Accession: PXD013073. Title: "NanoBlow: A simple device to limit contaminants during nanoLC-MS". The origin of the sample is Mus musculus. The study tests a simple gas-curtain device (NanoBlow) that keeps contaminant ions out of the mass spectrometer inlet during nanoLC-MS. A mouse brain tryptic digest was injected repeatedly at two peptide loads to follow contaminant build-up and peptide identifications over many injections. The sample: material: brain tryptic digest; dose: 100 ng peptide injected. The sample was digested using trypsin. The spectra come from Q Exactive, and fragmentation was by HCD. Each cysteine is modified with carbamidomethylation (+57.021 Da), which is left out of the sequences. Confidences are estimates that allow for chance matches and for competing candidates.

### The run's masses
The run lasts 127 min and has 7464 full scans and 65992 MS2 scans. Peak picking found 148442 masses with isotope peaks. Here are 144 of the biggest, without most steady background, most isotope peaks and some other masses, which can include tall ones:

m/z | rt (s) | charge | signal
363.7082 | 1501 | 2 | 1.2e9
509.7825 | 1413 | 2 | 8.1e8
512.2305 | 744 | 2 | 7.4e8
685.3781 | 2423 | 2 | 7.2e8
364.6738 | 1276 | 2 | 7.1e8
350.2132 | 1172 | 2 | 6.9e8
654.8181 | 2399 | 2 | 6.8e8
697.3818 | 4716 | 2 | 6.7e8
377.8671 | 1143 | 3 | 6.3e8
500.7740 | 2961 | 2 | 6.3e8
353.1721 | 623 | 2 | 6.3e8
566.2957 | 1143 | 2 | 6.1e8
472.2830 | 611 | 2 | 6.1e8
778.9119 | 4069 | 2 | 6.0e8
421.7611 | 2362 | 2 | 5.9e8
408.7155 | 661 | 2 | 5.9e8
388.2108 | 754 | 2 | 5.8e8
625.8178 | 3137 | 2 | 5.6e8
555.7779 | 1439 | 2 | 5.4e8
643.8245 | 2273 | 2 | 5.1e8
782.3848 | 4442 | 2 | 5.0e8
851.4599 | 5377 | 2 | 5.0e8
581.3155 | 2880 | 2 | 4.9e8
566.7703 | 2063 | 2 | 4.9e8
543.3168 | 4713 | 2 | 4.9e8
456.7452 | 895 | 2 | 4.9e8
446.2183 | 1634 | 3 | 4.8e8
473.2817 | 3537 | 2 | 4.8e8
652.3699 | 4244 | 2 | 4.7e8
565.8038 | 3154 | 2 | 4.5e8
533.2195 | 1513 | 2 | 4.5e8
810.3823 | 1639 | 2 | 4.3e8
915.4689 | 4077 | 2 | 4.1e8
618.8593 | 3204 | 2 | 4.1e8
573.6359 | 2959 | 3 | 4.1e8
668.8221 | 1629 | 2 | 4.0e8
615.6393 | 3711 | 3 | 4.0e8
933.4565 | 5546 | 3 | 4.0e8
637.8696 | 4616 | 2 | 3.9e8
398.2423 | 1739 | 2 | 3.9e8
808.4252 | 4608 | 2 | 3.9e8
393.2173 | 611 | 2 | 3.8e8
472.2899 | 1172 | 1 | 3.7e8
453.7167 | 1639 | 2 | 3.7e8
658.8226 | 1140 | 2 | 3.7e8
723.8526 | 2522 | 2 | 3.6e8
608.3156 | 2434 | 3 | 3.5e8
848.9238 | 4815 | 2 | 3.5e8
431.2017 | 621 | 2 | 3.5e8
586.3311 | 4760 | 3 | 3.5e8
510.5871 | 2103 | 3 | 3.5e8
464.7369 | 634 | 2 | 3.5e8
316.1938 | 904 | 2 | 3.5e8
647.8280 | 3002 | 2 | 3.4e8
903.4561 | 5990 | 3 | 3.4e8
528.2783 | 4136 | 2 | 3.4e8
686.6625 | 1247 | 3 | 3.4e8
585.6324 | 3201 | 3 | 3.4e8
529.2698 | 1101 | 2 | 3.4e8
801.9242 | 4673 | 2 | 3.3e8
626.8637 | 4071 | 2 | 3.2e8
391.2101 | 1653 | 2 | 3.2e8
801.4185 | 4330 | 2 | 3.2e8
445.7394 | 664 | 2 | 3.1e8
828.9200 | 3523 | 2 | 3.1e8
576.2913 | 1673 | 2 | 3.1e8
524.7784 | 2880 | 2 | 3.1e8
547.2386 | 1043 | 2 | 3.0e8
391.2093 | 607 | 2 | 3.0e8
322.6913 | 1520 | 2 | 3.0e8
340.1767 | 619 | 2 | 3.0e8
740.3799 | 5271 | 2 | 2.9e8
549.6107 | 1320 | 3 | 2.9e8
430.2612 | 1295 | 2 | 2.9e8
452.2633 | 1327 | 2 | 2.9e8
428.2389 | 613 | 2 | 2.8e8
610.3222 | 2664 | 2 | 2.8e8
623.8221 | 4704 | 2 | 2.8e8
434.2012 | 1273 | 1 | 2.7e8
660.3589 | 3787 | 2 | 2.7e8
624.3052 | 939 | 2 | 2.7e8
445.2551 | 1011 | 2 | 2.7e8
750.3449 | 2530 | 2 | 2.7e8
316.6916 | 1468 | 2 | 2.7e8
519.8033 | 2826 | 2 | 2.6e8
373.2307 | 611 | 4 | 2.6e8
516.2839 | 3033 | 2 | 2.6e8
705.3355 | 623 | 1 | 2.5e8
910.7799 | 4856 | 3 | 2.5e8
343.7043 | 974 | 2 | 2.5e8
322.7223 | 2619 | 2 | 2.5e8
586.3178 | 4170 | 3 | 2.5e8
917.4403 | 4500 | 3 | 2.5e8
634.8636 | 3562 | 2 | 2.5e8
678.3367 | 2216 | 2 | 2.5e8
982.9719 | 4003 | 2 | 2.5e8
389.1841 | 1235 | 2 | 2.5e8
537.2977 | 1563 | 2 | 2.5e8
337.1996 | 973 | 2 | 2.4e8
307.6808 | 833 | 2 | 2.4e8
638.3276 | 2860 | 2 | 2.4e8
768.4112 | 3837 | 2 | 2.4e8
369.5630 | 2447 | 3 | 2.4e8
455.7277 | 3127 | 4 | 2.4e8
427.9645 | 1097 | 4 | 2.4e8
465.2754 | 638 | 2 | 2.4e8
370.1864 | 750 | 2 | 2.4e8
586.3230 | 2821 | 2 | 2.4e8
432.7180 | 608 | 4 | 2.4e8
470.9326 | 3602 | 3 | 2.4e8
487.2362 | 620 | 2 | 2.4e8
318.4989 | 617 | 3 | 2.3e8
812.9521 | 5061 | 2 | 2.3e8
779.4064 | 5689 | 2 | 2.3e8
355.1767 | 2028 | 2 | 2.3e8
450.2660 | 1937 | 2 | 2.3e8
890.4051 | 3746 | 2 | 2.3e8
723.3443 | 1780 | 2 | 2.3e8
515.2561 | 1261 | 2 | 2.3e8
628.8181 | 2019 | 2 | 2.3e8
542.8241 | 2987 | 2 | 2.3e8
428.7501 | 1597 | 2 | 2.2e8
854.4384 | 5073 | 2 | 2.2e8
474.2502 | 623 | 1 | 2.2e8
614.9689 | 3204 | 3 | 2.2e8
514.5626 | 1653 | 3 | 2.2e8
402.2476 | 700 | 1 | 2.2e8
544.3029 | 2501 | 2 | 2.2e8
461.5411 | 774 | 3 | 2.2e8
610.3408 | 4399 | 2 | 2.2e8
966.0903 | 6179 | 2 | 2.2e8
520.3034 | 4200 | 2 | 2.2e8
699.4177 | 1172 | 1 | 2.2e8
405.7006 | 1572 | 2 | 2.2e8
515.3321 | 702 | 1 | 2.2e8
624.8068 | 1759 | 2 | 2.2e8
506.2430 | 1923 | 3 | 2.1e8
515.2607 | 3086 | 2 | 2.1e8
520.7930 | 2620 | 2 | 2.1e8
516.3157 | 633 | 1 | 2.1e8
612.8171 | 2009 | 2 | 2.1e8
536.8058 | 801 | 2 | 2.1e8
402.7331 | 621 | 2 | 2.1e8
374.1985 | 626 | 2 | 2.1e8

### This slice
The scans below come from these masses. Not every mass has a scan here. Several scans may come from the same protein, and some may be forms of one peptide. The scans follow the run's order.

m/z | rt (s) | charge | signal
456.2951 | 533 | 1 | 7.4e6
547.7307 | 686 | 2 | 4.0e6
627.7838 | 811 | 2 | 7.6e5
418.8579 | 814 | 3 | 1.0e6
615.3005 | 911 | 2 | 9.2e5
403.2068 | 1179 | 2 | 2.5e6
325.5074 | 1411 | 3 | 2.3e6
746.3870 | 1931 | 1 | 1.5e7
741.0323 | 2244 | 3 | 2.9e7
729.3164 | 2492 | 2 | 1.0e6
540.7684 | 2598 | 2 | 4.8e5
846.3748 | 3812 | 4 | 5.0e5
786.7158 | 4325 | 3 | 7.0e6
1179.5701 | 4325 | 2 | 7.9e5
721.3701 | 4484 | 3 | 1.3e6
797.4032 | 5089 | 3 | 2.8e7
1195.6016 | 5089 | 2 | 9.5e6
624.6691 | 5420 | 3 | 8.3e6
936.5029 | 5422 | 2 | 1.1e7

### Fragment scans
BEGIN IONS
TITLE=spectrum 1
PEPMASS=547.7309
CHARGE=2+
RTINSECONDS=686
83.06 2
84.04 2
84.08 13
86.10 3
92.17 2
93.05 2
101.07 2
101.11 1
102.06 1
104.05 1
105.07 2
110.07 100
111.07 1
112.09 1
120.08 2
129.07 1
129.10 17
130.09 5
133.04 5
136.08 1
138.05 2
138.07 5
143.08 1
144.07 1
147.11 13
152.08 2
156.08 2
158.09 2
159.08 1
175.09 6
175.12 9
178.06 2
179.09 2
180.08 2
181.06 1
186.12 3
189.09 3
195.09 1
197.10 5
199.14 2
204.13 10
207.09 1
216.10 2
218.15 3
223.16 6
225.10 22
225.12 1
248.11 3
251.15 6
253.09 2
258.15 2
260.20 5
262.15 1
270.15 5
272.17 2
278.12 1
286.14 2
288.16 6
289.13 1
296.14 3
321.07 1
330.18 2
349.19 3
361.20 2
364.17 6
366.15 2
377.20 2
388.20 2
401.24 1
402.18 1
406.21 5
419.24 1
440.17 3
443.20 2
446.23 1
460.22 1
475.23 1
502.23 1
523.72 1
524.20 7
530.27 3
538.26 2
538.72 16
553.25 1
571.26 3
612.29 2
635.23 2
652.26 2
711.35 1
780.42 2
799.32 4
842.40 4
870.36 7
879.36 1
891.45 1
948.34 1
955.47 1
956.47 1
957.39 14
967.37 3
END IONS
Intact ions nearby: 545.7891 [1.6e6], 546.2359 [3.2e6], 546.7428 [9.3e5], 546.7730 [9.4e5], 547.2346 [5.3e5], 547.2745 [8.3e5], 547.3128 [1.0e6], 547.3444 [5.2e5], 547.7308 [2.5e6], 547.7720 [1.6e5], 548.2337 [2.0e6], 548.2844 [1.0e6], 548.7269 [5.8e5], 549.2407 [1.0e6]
Assigned peaks: 147.11: y(1); 204.13: y(2); 364.17: y(3); 524.20: y(4); 652.26: y(5); 799.32: y(6); 870.36: y(7); 957.39: y(8); 225.10: b(2); 296.14: b(3); 443.20: b(4); 571.26: b(5); 286.14: b(5)²⁺; 366.15: b(6)²⁺; 948.34: b(8); 129.10: y(1)-H2O; 130.09: y(1)-NH3; 186.12: y(2)-H2O; 635.23: y(5)-NH3; 207.09: b(2)-H2O; 278.12: b(3)-H2O; 553.25: b(5)-H2O; 197.10: a(2); 538.72: p-H2O²⁺; 159.08: internal SA; 321.07: internal CC; 84.04: Q-NH3 immonium; 84.08: K-NH3 immonium; 101.07: Q immonium; 101.11: K immonium; 110.07: H immonium; 120.08: F immonium; 133.04: C(cam) immonium
Peptide candidates: {"HSAFQCCGK": "firm, 99%"}
Source protein: Tetraspanin-2 (Tspan2, Q922J6)

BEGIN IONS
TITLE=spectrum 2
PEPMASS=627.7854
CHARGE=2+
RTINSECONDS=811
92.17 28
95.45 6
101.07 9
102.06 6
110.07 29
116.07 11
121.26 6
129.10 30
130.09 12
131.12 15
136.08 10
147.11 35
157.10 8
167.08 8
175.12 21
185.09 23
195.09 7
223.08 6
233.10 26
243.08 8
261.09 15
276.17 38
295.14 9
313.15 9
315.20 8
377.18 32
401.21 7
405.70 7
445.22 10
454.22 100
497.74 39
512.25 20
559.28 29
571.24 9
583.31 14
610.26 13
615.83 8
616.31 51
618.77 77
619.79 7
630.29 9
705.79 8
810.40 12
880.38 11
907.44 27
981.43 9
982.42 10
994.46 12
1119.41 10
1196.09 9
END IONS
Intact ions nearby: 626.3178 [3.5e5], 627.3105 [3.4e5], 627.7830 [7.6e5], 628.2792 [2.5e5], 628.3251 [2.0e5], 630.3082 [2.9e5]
Assigned peaks: 175.12: y(1); 276.17: y(2); 559.28: y(5); 616.31: y(6); 377.18: y(7)²⁺; 810.40: y(8); 405.70: y(8)²⁺; 907.44: y(9); 454.22: y(9)²⁺; 994.46: y(10); 497.74: y(10)²⁺; 261.09: b(2); 445.22: y(9)-H2O²⁺; 243.08: b(2)-H2O; 102.06: a(1); 233.10: a(2); 618.77: p-H2O²⁺; 157.10: internal SP-CO; 167.08: internal SP-H2O; 185.09: internal SP; 110.07: H immonium
Peptide candidates: {"EMSPGHGPGETR": "firm, 99%"}
Source protein: Band 4.1-like protein 2 (Epb41l2, O70318)

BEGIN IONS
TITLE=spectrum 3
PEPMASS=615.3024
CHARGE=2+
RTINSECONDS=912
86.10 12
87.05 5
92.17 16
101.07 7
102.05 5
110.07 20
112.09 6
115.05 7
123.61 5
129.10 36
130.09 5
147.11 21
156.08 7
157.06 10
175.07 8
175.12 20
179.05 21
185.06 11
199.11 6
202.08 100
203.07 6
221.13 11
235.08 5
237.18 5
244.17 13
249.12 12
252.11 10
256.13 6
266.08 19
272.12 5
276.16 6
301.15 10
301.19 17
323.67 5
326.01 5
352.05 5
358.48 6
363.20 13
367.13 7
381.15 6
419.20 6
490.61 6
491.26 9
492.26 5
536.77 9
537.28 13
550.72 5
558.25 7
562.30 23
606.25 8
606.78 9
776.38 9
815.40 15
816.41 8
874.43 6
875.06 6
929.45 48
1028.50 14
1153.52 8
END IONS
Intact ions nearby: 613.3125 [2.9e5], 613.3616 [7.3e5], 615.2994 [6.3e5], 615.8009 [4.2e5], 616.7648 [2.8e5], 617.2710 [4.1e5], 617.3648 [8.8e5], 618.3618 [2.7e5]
Assigned peaks: 175.12: y(1); 276.16: y(2); 363.20: y(3); 491.26: y(4); 562.30: y(5); 815.40: y(8); 929.45: y(9); 1028.50: y(10); 202.08: b(2); 301.15: b(3); 185.06: b(2)-NH3; 606.78: p-NH3²⁺; 87.05: N immonium; 101.07: Q immonium; 112.09: R-NH3 immonium
Peptide candidates: {"SNVND(-18.01)GVAQSTR": "good, 85%"}
Source protein: Triosephosphate isomerase (Tpi1, P17751)

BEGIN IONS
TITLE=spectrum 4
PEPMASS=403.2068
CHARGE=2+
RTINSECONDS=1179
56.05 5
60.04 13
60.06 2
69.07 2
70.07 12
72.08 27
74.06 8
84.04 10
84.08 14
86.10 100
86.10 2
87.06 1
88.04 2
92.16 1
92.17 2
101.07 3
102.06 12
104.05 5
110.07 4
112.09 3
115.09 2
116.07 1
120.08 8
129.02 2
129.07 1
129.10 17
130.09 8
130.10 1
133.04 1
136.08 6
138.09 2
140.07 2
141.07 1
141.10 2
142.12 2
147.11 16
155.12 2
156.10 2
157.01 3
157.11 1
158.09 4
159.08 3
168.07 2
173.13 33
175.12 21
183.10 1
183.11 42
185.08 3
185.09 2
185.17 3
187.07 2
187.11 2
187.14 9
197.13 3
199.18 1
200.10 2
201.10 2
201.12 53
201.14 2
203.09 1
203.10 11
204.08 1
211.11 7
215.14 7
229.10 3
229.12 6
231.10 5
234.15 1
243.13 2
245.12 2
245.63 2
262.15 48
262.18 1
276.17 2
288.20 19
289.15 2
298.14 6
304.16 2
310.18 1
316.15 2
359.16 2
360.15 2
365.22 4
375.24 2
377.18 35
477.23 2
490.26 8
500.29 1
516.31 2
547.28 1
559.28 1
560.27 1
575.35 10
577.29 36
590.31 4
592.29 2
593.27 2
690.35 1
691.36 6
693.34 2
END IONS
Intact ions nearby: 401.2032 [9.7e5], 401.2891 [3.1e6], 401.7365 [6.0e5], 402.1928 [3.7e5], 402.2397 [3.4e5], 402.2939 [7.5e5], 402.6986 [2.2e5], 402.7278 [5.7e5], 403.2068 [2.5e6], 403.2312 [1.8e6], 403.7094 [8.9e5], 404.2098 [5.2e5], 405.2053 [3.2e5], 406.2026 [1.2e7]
Assigned peaks: 175.12: y(1); 262.15: y(2); 377.18: y(3); 490.26: y(4); 245.63: y(4)²⁺; 577.29: y(5); 289.15: y(5)²⁺; 229.12: b(2); 316.15: b(3); 157.11: y(1)-H2O; 158.09: y(1)-NH3; 245.12: y(2)-NH3; 360.15: y(3)-NH3; 559.28: y(5)-H2O; 560.27: y(5)-NH3; 211.11: b(2)-H2O; 298.14: b(3)-H2O; 102.06: a(1); 201.12: a(2); 187.11: internal VS; 60.04: S immonium; 72.08: V immonium; 84.04: E-H2O immonium; 86.10: L/I immonium; 88.04: D immonium; 112.09: R-NH3 immonium
Peptide candidates: {"EVSLDSR": "firm, 98%"}
Source protein: Regulator of G-protein signaling 17 (Rgs17, Q9QZB0) (or a close relative)

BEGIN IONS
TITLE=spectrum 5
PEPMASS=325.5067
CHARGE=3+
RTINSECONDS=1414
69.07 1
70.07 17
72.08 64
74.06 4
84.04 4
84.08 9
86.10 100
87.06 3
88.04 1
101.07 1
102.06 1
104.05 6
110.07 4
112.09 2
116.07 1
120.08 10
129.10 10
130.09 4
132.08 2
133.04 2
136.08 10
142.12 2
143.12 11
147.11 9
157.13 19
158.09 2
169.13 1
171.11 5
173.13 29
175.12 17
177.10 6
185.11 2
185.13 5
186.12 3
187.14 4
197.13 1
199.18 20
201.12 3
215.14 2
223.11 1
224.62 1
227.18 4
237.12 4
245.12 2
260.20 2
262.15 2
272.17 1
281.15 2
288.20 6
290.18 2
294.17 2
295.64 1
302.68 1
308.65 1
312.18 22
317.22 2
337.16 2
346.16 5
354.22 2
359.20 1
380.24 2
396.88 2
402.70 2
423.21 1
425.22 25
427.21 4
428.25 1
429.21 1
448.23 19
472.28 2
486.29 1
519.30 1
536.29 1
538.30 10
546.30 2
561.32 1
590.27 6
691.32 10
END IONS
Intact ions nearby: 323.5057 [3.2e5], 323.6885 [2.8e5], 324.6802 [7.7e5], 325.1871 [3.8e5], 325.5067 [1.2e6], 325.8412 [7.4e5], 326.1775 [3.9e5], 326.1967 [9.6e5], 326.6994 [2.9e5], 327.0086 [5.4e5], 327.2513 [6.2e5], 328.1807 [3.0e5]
Assigned peaks: 175.12: y(1); 312.18: y(2); 427.21: y(3); 590.27: y(4); 295.64: y(4)²⁺; 691.32: y(5); 346.16: y(5)²⁺; 402.70: y(6)²⁺; 171.11: b(2); 158.09: y(1)-NH3; 294.17: y(2)-H2O; 337.16: y(5)-H2O²⁺; 429.21: y(7)-H2O²⁺; 143.12: a(2); 157.13: internal AL-CO; 185.13: internal AL; 187.14: internal LT-CO; 197.13: internal LT-H2O; 215.14: internal LT; 72.08: V immonium; 74.06: T immonium; 86.10: L/I immonium; 88.04: D immonium; 110.07: H immonium; 112.09: R-NH3 immonium; 136.08: Y immonium
Peptide candidates: {"VALTYDHR": "firm, 99%"}
Source protein: Dihydrolipoyllysine-residue succinyltransferase component of 2-oxoglutarate dehydrogenase complex, mitochondrial (Dlst, Q9D2G2)

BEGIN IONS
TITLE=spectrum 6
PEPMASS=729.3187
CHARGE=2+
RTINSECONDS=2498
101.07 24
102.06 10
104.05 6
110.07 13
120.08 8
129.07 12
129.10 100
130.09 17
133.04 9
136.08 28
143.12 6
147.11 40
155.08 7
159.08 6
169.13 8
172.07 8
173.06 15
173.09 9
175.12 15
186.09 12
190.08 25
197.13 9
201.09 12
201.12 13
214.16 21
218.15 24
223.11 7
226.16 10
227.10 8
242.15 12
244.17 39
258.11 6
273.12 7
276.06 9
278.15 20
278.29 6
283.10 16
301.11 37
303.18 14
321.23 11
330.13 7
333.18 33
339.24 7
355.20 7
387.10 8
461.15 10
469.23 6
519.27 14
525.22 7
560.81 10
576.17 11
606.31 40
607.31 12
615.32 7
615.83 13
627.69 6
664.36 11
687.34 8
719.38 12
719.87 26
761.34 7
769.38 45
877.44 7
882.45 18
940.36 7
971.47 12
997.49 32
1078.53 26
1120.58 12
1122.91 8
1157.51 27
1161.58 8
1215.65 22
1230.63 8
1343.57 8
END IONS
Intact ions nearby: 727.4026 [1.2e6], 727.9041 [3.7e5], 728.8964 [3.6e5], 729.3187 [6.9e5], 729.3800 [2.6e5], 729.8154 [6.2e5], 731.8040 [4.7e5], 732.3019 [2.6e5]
Assigned peaks: 147.11: y(1); 218.15: y(2); 333.18: y(3); 519.27: y(5); 606.31: y(6); 769.38: y(7); 882.45: y(8); 997.49: y(9); 1157.51: y(10); 173.06: b(2); 301.11: b(3); 461.15: b(4); 576.17: b(5); 129.10: y(1)-H2O; 130.09: y(1)-NH3; 201.12: y(2)-NH3; 283.10: b(3)-H2O; 273.12: a(3); 101.07: Q immonium; 133.04: C(cam) immonium; 136.08: Y immonium
Peptide candidates: {"N(+0.98)GQCDLYSSVDAK": "good, 95%"}
Source protein: Glutamate receptor ionotropic, delta-2 (Grid2, Q61625)

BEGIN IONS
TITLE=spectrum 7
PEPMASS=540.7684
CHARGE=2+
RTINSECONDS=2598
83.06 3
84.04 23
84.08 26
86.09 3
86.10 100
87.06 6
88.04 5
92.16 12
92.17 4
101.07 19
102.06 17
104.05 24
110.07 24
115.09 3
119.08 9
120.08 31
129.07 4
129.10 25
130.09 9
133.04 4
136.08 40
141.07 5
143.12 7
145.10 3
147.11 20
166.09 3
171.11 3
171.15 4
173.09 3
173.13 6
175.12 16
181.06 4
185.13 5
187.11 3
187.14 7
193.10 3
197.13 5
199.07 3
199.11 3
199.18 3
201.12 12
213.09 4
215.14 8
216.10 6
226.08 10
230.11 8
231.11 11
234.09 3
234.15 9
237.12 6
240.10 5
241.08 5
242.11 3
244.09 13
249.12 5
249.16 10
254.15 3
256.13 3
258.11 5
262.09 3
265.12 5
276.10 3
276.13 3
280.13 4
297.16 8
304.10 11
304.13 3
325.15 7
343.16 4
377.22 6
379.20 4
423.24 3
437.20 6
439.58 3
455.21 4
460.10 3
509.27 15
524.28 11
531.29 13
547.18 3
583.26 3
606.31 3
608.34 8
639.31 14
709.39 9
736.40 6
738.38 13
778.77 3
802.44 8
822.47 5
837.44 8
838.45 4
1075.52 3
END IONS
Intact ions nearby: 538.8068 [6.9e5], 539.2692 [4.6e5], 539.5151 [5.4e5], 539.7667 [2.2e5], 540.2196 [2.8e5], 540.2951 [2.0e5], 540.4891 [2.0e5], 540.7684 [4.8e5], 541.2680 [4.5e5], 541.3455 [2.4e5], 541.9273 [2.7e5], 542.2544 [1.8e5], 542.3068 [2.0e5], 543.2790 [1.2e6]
Assigned peaks: 175.12: y(1); 377.22: y(3); 524.28: y(4); 639.31: y(5); 738.38: y(6); 837.44: y(7); 244.09: b(2); 343.16: b(3); 226.08: b(2)-H2O; 325.15: b(3)-H2O; 102.06: a(1); 216.10: a(2); 84.04: E-H2O immonium; 87.06: N immonium; 88.04: D immonium; 120.08: F immonium
Peptide candidates: {"ENVVDFTTR": "firm, 99%"}
Source protein: Glutamate receptor ionotropic, delta-2 (Grid2, Q61625)

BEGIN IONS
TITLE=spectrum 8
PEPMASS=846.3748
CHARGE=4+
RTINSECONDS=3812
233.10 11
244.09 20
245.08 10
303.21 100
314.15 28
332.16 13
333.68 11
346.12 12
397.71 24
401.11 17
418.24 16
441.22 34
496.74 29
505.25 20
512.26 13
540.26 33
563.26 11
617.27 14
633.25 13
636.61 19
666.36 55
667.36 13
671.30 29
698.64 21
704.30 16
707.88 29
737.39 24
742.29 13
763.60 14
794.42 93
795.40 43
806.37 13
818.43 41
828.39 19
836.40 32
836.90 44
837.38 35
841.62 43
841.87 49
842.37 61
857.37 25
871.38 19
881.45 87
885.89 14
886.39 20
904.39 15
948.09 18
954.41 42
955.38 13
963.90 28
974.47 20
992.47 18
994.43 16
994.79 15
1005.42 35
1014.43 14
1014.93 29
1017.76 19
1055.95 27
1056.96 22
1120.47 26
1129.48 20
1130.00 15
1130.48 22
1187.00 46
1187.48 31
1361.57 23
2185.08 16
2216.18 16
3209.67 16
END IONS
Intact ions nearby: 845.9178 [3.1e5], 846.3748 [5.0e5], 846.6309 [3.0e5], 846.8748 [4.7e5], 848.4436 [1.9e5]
Assigned peaks: 303.21: y(2); 418.24: y(3); 666.36: y(5); 333.68: y(5)²⁺; 737.39: y(6); 794.42: y(7); 397.71: y(7)²⁺; 881.45: y(8); 441.22: y(8)²⁺; 505.25: y(9)²⁺; 885.89: y(16)²⁺; 954.41: y(17)²⁺; 636.61: y(17)³⁺; 842.37: y(22)³⁺; 904.39: y(23)³⁺; 948.09: y(24)³⁺; 233.10: b(2); 332.16: b(3); 540.26: b(5); 671.30: b(6); 857.37: b(7); 617.27: b(10)²⁺; 1361.57: b(11); 806.37: b(13)²⁺; 1014.43: b(17)²⁺; 1129.48: b(19)²⁺; 1187.00: b(20)²⁺; 992.47: y(9)-NH3; 496.74: y(9)-NH3²⁺; 314.15: b(3)-H2O; 1005.42: b(17)-H2O²⁺; 1055.95: b(18)-H2O²⁺; 1120.47: b(19)-H2O²⁺; 512.26: a(5); 841.62: p-H2O⁴⁺; 841.87: p-NH3⁴⁺; 245.08: internal ED; 346.12: internal TED; 886.39: y(16)²⁺ M+1; 1014.93: b(17)²⁺ M+1
Peptide candidates: {"MTVAHMWFDNQIHEADTTEDQSGATFDKR selected as M+1": "good, 85%"}
Source protein: Sodium/potassium-transporting ATPase subunit alpha-2 (Atp1a2, Q6PIE5)

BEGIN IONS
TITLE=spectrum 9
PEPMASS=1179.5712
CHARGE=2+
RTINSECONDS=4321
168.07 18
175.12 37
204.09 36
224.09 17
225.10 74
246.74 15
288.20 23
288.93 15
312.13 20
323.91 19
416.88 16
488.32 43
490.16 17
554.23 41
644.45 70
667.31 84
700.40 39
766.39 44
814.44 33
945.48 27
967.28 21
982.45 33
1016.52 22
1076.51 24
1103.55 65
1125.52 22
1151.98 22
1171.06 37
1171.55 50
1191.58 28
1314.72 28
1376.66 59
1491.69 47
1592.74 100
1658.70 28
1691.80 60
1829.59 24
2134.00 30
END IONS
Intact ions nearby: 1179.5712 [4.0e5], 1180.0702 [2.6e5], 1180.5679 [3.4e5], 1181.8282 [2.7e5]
Assigned peaks: 175.12: y(1); 288.20: y(2); 488.32: y(4); 700.40: y(6); 814.44: y(7); 945.48: y(8); 1016.52: y(9); 1103.55: y(10); 1376.66: y(12); 1491.69: y(13); 1592.74: y(14); 1691.80: y(15); 2134.00: y(19); 225.10: b(2); 312.13: b(3); 554.23: b(5); 667.31: b(6); 766.39: b(7); 982.45: b(9); 1171.06: p-NH3²⁺
Peptide candidates: {"SHSNQLVTDCISAMNPDTVLR": "firm, 99%"}
Source protein: 3'(2'),5'-bisphosphate nucleotidase 1 (Bpnt1, Q9Z0S1)

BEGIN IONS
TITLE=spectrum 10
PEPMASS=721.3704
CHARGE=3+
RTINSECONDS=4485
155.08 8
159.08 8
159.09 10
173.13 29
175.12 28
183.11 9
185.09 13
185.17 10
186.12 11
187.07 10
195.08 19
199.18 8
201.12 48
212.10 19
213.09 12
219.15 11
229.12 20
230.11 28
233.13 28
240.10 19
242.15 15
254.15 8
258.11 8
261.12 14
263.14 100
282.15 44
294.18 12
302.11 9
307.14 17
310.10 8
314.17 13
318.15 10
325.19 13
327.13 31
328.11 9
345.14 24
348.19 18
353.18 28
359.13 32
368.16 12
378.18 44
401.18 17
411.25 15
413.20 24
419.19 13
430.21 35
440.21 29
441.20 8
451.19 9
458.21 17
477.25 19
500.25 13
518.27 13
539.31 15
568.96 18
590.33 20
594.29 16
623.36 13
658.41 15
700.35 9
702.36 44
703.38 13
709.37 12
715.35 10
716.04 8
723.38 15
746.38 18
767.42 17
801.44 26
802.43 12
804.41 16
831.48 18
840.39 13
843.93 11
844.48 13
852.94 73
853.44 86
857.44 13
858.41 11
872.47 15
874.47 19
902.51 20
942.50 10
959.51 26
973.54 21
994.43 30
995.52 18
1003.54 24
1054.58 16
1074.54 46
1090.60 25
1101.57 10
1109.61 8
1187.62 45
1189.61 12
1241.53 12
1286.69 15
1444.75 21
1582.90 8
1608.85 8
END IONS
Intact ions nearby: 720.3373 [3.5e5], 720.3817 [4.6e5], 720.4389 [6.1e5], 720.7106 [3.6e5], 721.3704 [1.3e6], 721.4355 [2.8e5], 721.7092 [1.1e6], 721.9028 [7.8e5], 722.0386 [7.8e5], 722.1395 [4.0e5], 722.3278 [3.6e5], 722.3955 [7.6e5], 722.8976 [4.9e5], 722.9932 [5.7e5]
Assigned peaks: 175.12: y(1); 411.25: y(3); 539.31: y(4); 702.36: y(5); 801.44: y(6); 872.47: y(7); 959.51: y(8); 1074.54: y(9); 1187.62: y(10); 1286.69: y(11); 1444.75: y(13); 804.41: y(14)²⁺; 852.94: y(15)²⁺; 230.11: b(2); 345.14: b(3); 843.93: y(15)-H2O²⁺; 212.10: b(2)-H2O; 213.09: b(2)-NH3; 327.13: b(3)-H2O; 328.11: b(3)-NH3; 440.21: b(4)-H2O; 441.20: b(4)-NH3; 858.41: b(8)-H2O; 318.15: internal PYG; 419.19: internal PYGT; 853.44: y(15)²⁺ M+1
Peptide candidates: {"QTDIPYGTVLDSAVYQHVR": "firm, 99%"}
Source protein: Glutamate receptor ionotropic, delta-2 (Grid2, Q61625)

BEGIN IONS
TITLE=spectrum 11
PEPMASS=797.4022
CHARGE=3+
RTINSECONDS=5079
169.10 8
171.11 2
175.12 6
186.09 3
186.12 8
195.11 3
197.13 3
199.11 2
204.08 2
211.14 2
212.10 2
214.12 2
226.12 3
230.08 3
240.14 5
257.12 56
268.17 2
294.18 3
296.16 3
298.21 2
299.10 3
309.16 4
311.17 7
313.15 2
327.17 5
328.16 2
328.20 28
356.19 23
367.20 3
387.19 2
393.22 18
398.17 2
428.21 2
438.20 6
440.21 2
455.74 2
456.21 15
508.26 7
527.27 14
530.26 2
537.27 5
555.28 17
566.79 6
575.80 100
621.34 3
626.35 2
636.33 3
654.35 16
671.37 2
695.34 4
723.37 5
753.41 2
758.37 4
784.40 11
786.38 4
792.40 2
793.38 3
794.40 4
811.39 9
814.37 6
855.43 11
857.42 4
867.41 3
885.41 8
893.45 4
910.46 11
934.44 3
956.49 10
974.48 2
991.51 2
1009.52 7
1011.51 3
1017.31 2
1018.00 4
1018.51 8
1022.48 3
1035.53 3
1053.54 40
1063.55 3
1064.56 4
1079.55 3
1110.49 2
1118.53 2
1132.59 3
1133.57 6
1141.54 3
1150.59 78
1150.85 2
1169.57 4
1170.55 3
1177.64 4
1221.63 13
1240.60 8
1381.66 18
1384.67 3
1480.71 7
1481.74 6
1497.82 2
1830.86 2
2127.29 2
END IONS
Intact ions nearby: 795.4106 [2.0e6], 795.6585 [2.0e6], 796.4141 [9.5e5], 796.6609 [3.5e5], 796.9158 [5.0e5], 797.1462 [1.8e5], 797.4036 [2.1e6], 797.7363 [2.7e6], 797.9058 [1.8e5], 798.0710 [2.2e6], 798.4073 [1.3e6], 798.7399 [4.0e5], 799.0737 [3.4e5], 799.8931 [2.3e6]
Assigned peaks: 175.12: y(1); 393.22: y(3); 508.26: y(4); 621.34: y(5); 311.17: y(5)²⁺; 784.40: y(6); 855.43: y(7); 956.49: y(8); 1053.54: y(9); 527.27: y(9)²⁺; 1150.59: y(10); 575.80: y(10)²⁺; 1221.63: y(11); 1381.66: y(12); 1480.71: y(13); 1018.00: y(19)²⁺; 257.12: b(3); 356.19: b(4); 811.39: b(9); 910.46: b(10); 1009.52: b(11); 1169.57: b(12); 1240.60: b(13); 1035.53: y(9)-H2O; 1132.59: y(10)-H2O; 1133.57: y(10)-NH3; 566.79: y(10)-H2O²⁺; 793.38: b(9)-H2O; 893.45: b(10)-NH3; 991.51: b(11)-H2O; 328.20: a(4); 169.10: internal PA; 171.11: internal PT-CO; 186.09: internal AN; 186.12: internal NV-CO; 195.11: internal PP; 197.13: internal VP; 199.11: internal PT; 214.12: internal NV; 226.12: internal PAG; 268.17: internal VPA; 296.16: internal PPT; 327.17: internal PAGT; 367.20: internal APPT; 387.19: internal GTEV; 456.21: internal PAGTE; 530.26: internal PPTAY; 555.28: internal PAGTEV; 1018.51: y(19)²⁺ M+1
Peptide candidates: {"AANVPAGTEVVCAPPTAYIDFAR": "firm, 99%"}
Source protein: Triosephosphate isomerase (Tpi1, P17751)

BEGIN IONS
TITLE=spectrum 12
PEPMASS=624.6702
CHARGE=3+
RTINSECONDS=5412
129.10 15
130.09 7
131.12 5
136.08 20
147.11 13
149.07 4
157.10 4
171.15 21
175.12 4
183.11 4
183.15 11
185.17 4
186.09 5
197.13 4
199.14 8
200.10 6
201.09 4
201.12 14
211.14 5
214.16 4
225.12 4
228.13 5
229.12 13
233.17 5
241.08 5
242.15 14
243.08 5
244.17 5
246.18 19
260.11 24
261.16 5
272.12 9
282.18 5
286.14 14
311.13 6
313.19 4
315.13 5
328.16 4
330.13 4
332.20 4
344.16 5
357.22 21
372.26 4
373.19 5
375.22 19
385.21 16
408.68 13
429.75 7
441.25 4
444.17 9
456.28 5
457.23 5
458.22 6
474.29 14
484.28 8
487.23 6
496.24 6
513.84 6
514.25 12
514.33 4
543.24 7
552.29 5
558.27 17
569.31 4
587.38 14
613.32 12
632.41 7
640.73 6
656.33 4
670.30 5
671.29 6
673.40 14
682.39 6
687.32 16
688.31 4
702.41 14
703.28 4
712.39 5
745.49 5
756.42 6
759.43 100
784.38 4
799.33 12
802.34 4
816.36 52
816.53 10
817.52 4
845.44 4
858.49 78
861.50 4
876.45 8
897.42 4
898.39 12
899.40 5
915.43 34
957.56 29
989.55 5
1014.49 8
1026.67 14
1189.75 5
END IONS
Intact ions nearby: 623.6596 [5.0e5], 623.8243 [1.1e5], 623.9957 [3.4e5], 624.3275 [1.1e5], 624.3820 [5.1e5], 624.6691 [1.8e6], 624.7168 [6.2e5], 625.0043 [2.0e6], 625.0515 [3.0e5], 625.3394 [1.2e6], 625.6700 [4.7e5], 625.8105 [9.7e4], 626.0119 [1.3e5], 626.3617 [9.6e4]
Assigned peaks: 147.11: y(1); 246.18: y(2); 375.22: y(3); 474.29: y(4); 587.38: y(5); 702.41: y(6); 759.43: y(7); 858.49: y(8); 429.75: y(8)²⁺; 957.56: y(9); 260.11: b(2); 373.19: b(3); 487.23: b(4); 558.27: b(5); 687.32: b(6); 816.36: b(7); 915.43: b(8); 1014.49: b(9); 129.10: y(1)-H2O; 130.09: y(1)-NH3; 357.22: y(3)-H2O; 456.28: y(4)-H2O; 243.08: b(2)-NH3; 670.30: b(6)-NH3; 799.33: b(7)-NH3; 897.42: b(8)-H2O; 898.39: b(8)-NH3; 157.10: internal VG; 171.15: internal VV-CO; 186.09: internal NA; 199.14: internal VV; 201.09: internal AE; 201.12: internal EV-CO; 214.16: internal QI-CO; 228.13: internal IN; 229.12: internal EV; 242.15: internal QI; 272.12: internal VGD; 286.14: internal GDL; 315.13: internal NAE; 330.13: internal AEE; 385.21: internal VGDL; 444.17: internal NAEE; 457.23: internal EEVV
Peptide candidates: {"MQINAEEVVVGDLVEVK": "firm, 99%"}
Source protein: Sodium/potassium-transporting ATPase subunit alpha-2 (Atp1a2, Q6PIE5)

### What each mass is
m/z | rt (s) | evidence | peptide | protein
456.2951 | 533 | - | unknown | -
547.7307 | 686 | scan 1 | HSAFQCCGK | Tspan2
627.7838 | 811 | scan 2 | EMSPGHGPGETR | Epb41l2
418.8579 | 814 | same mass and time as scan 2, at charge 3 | EMSPGHGPGETR | Epb41l2
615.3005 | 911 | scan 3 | SNVND(-18.01)GVAQSTR | Tpi1
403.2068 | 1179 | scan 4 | EVSLDSR | Rgs17 (or a close relative)
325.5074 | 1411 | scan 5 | VALTYDHR | Dlst
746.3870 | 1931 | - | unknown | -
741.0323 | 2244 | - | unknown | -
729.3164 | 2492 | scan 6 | N(+0.98)GQCDLYSSVDAK | Grid2
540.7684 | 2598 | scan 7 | ENVVDFTTR | Grid2
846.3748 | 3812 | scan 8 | MTVAHMWFDNQIHEADTTEDQSGATFDKR selected as M+1 | Atp1a2
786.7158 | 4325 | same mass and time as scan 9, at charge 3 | SHSNQLVTDCISAMNPDTVLR | Bpnt1
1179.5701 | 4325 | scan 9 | SHSNQLVTDCISAMNPDTVLR | Bpnt1
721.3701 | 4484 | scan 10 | QTDIPYGTVLDSAVYQHVR | Grid2
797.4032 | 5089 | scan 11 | AANVPAGTEVVCAPPTAYIDFAR | Tpi1
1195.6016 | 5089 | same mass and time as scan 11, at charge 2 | AANVPAGTEVVCAPPTAYIDFAR | Tpi1
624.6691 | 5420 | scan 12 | MQINAEEVVVGDLVEVK | Atp1a2
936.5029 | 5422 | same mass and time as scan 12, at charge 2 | MQINAEEVVVGDLVEVK | Atp1a2

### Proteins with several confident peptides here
- Scans 3 and 11: 2 peptides of Triosephosphate isomerase (Tpi1, P17751). These scans cover residues 31-53 and 195-206 of its 249 residues.
- Scans 6, 7 and 10: 3 peptides of Glutamate receptor ionotropic, delta-2 (Grid2, Q61625). These scans cover residues 531-539, 674-692 and 808-820 of its 1007 residues.
- Scans 8 and 12: 2 peptides of Sodium/potassium-transporting ATPase subunit alpha-2 (Atp1a2, Q6PIE5). These scans cover residues 176-192 and 384-412 of its 1020 residues.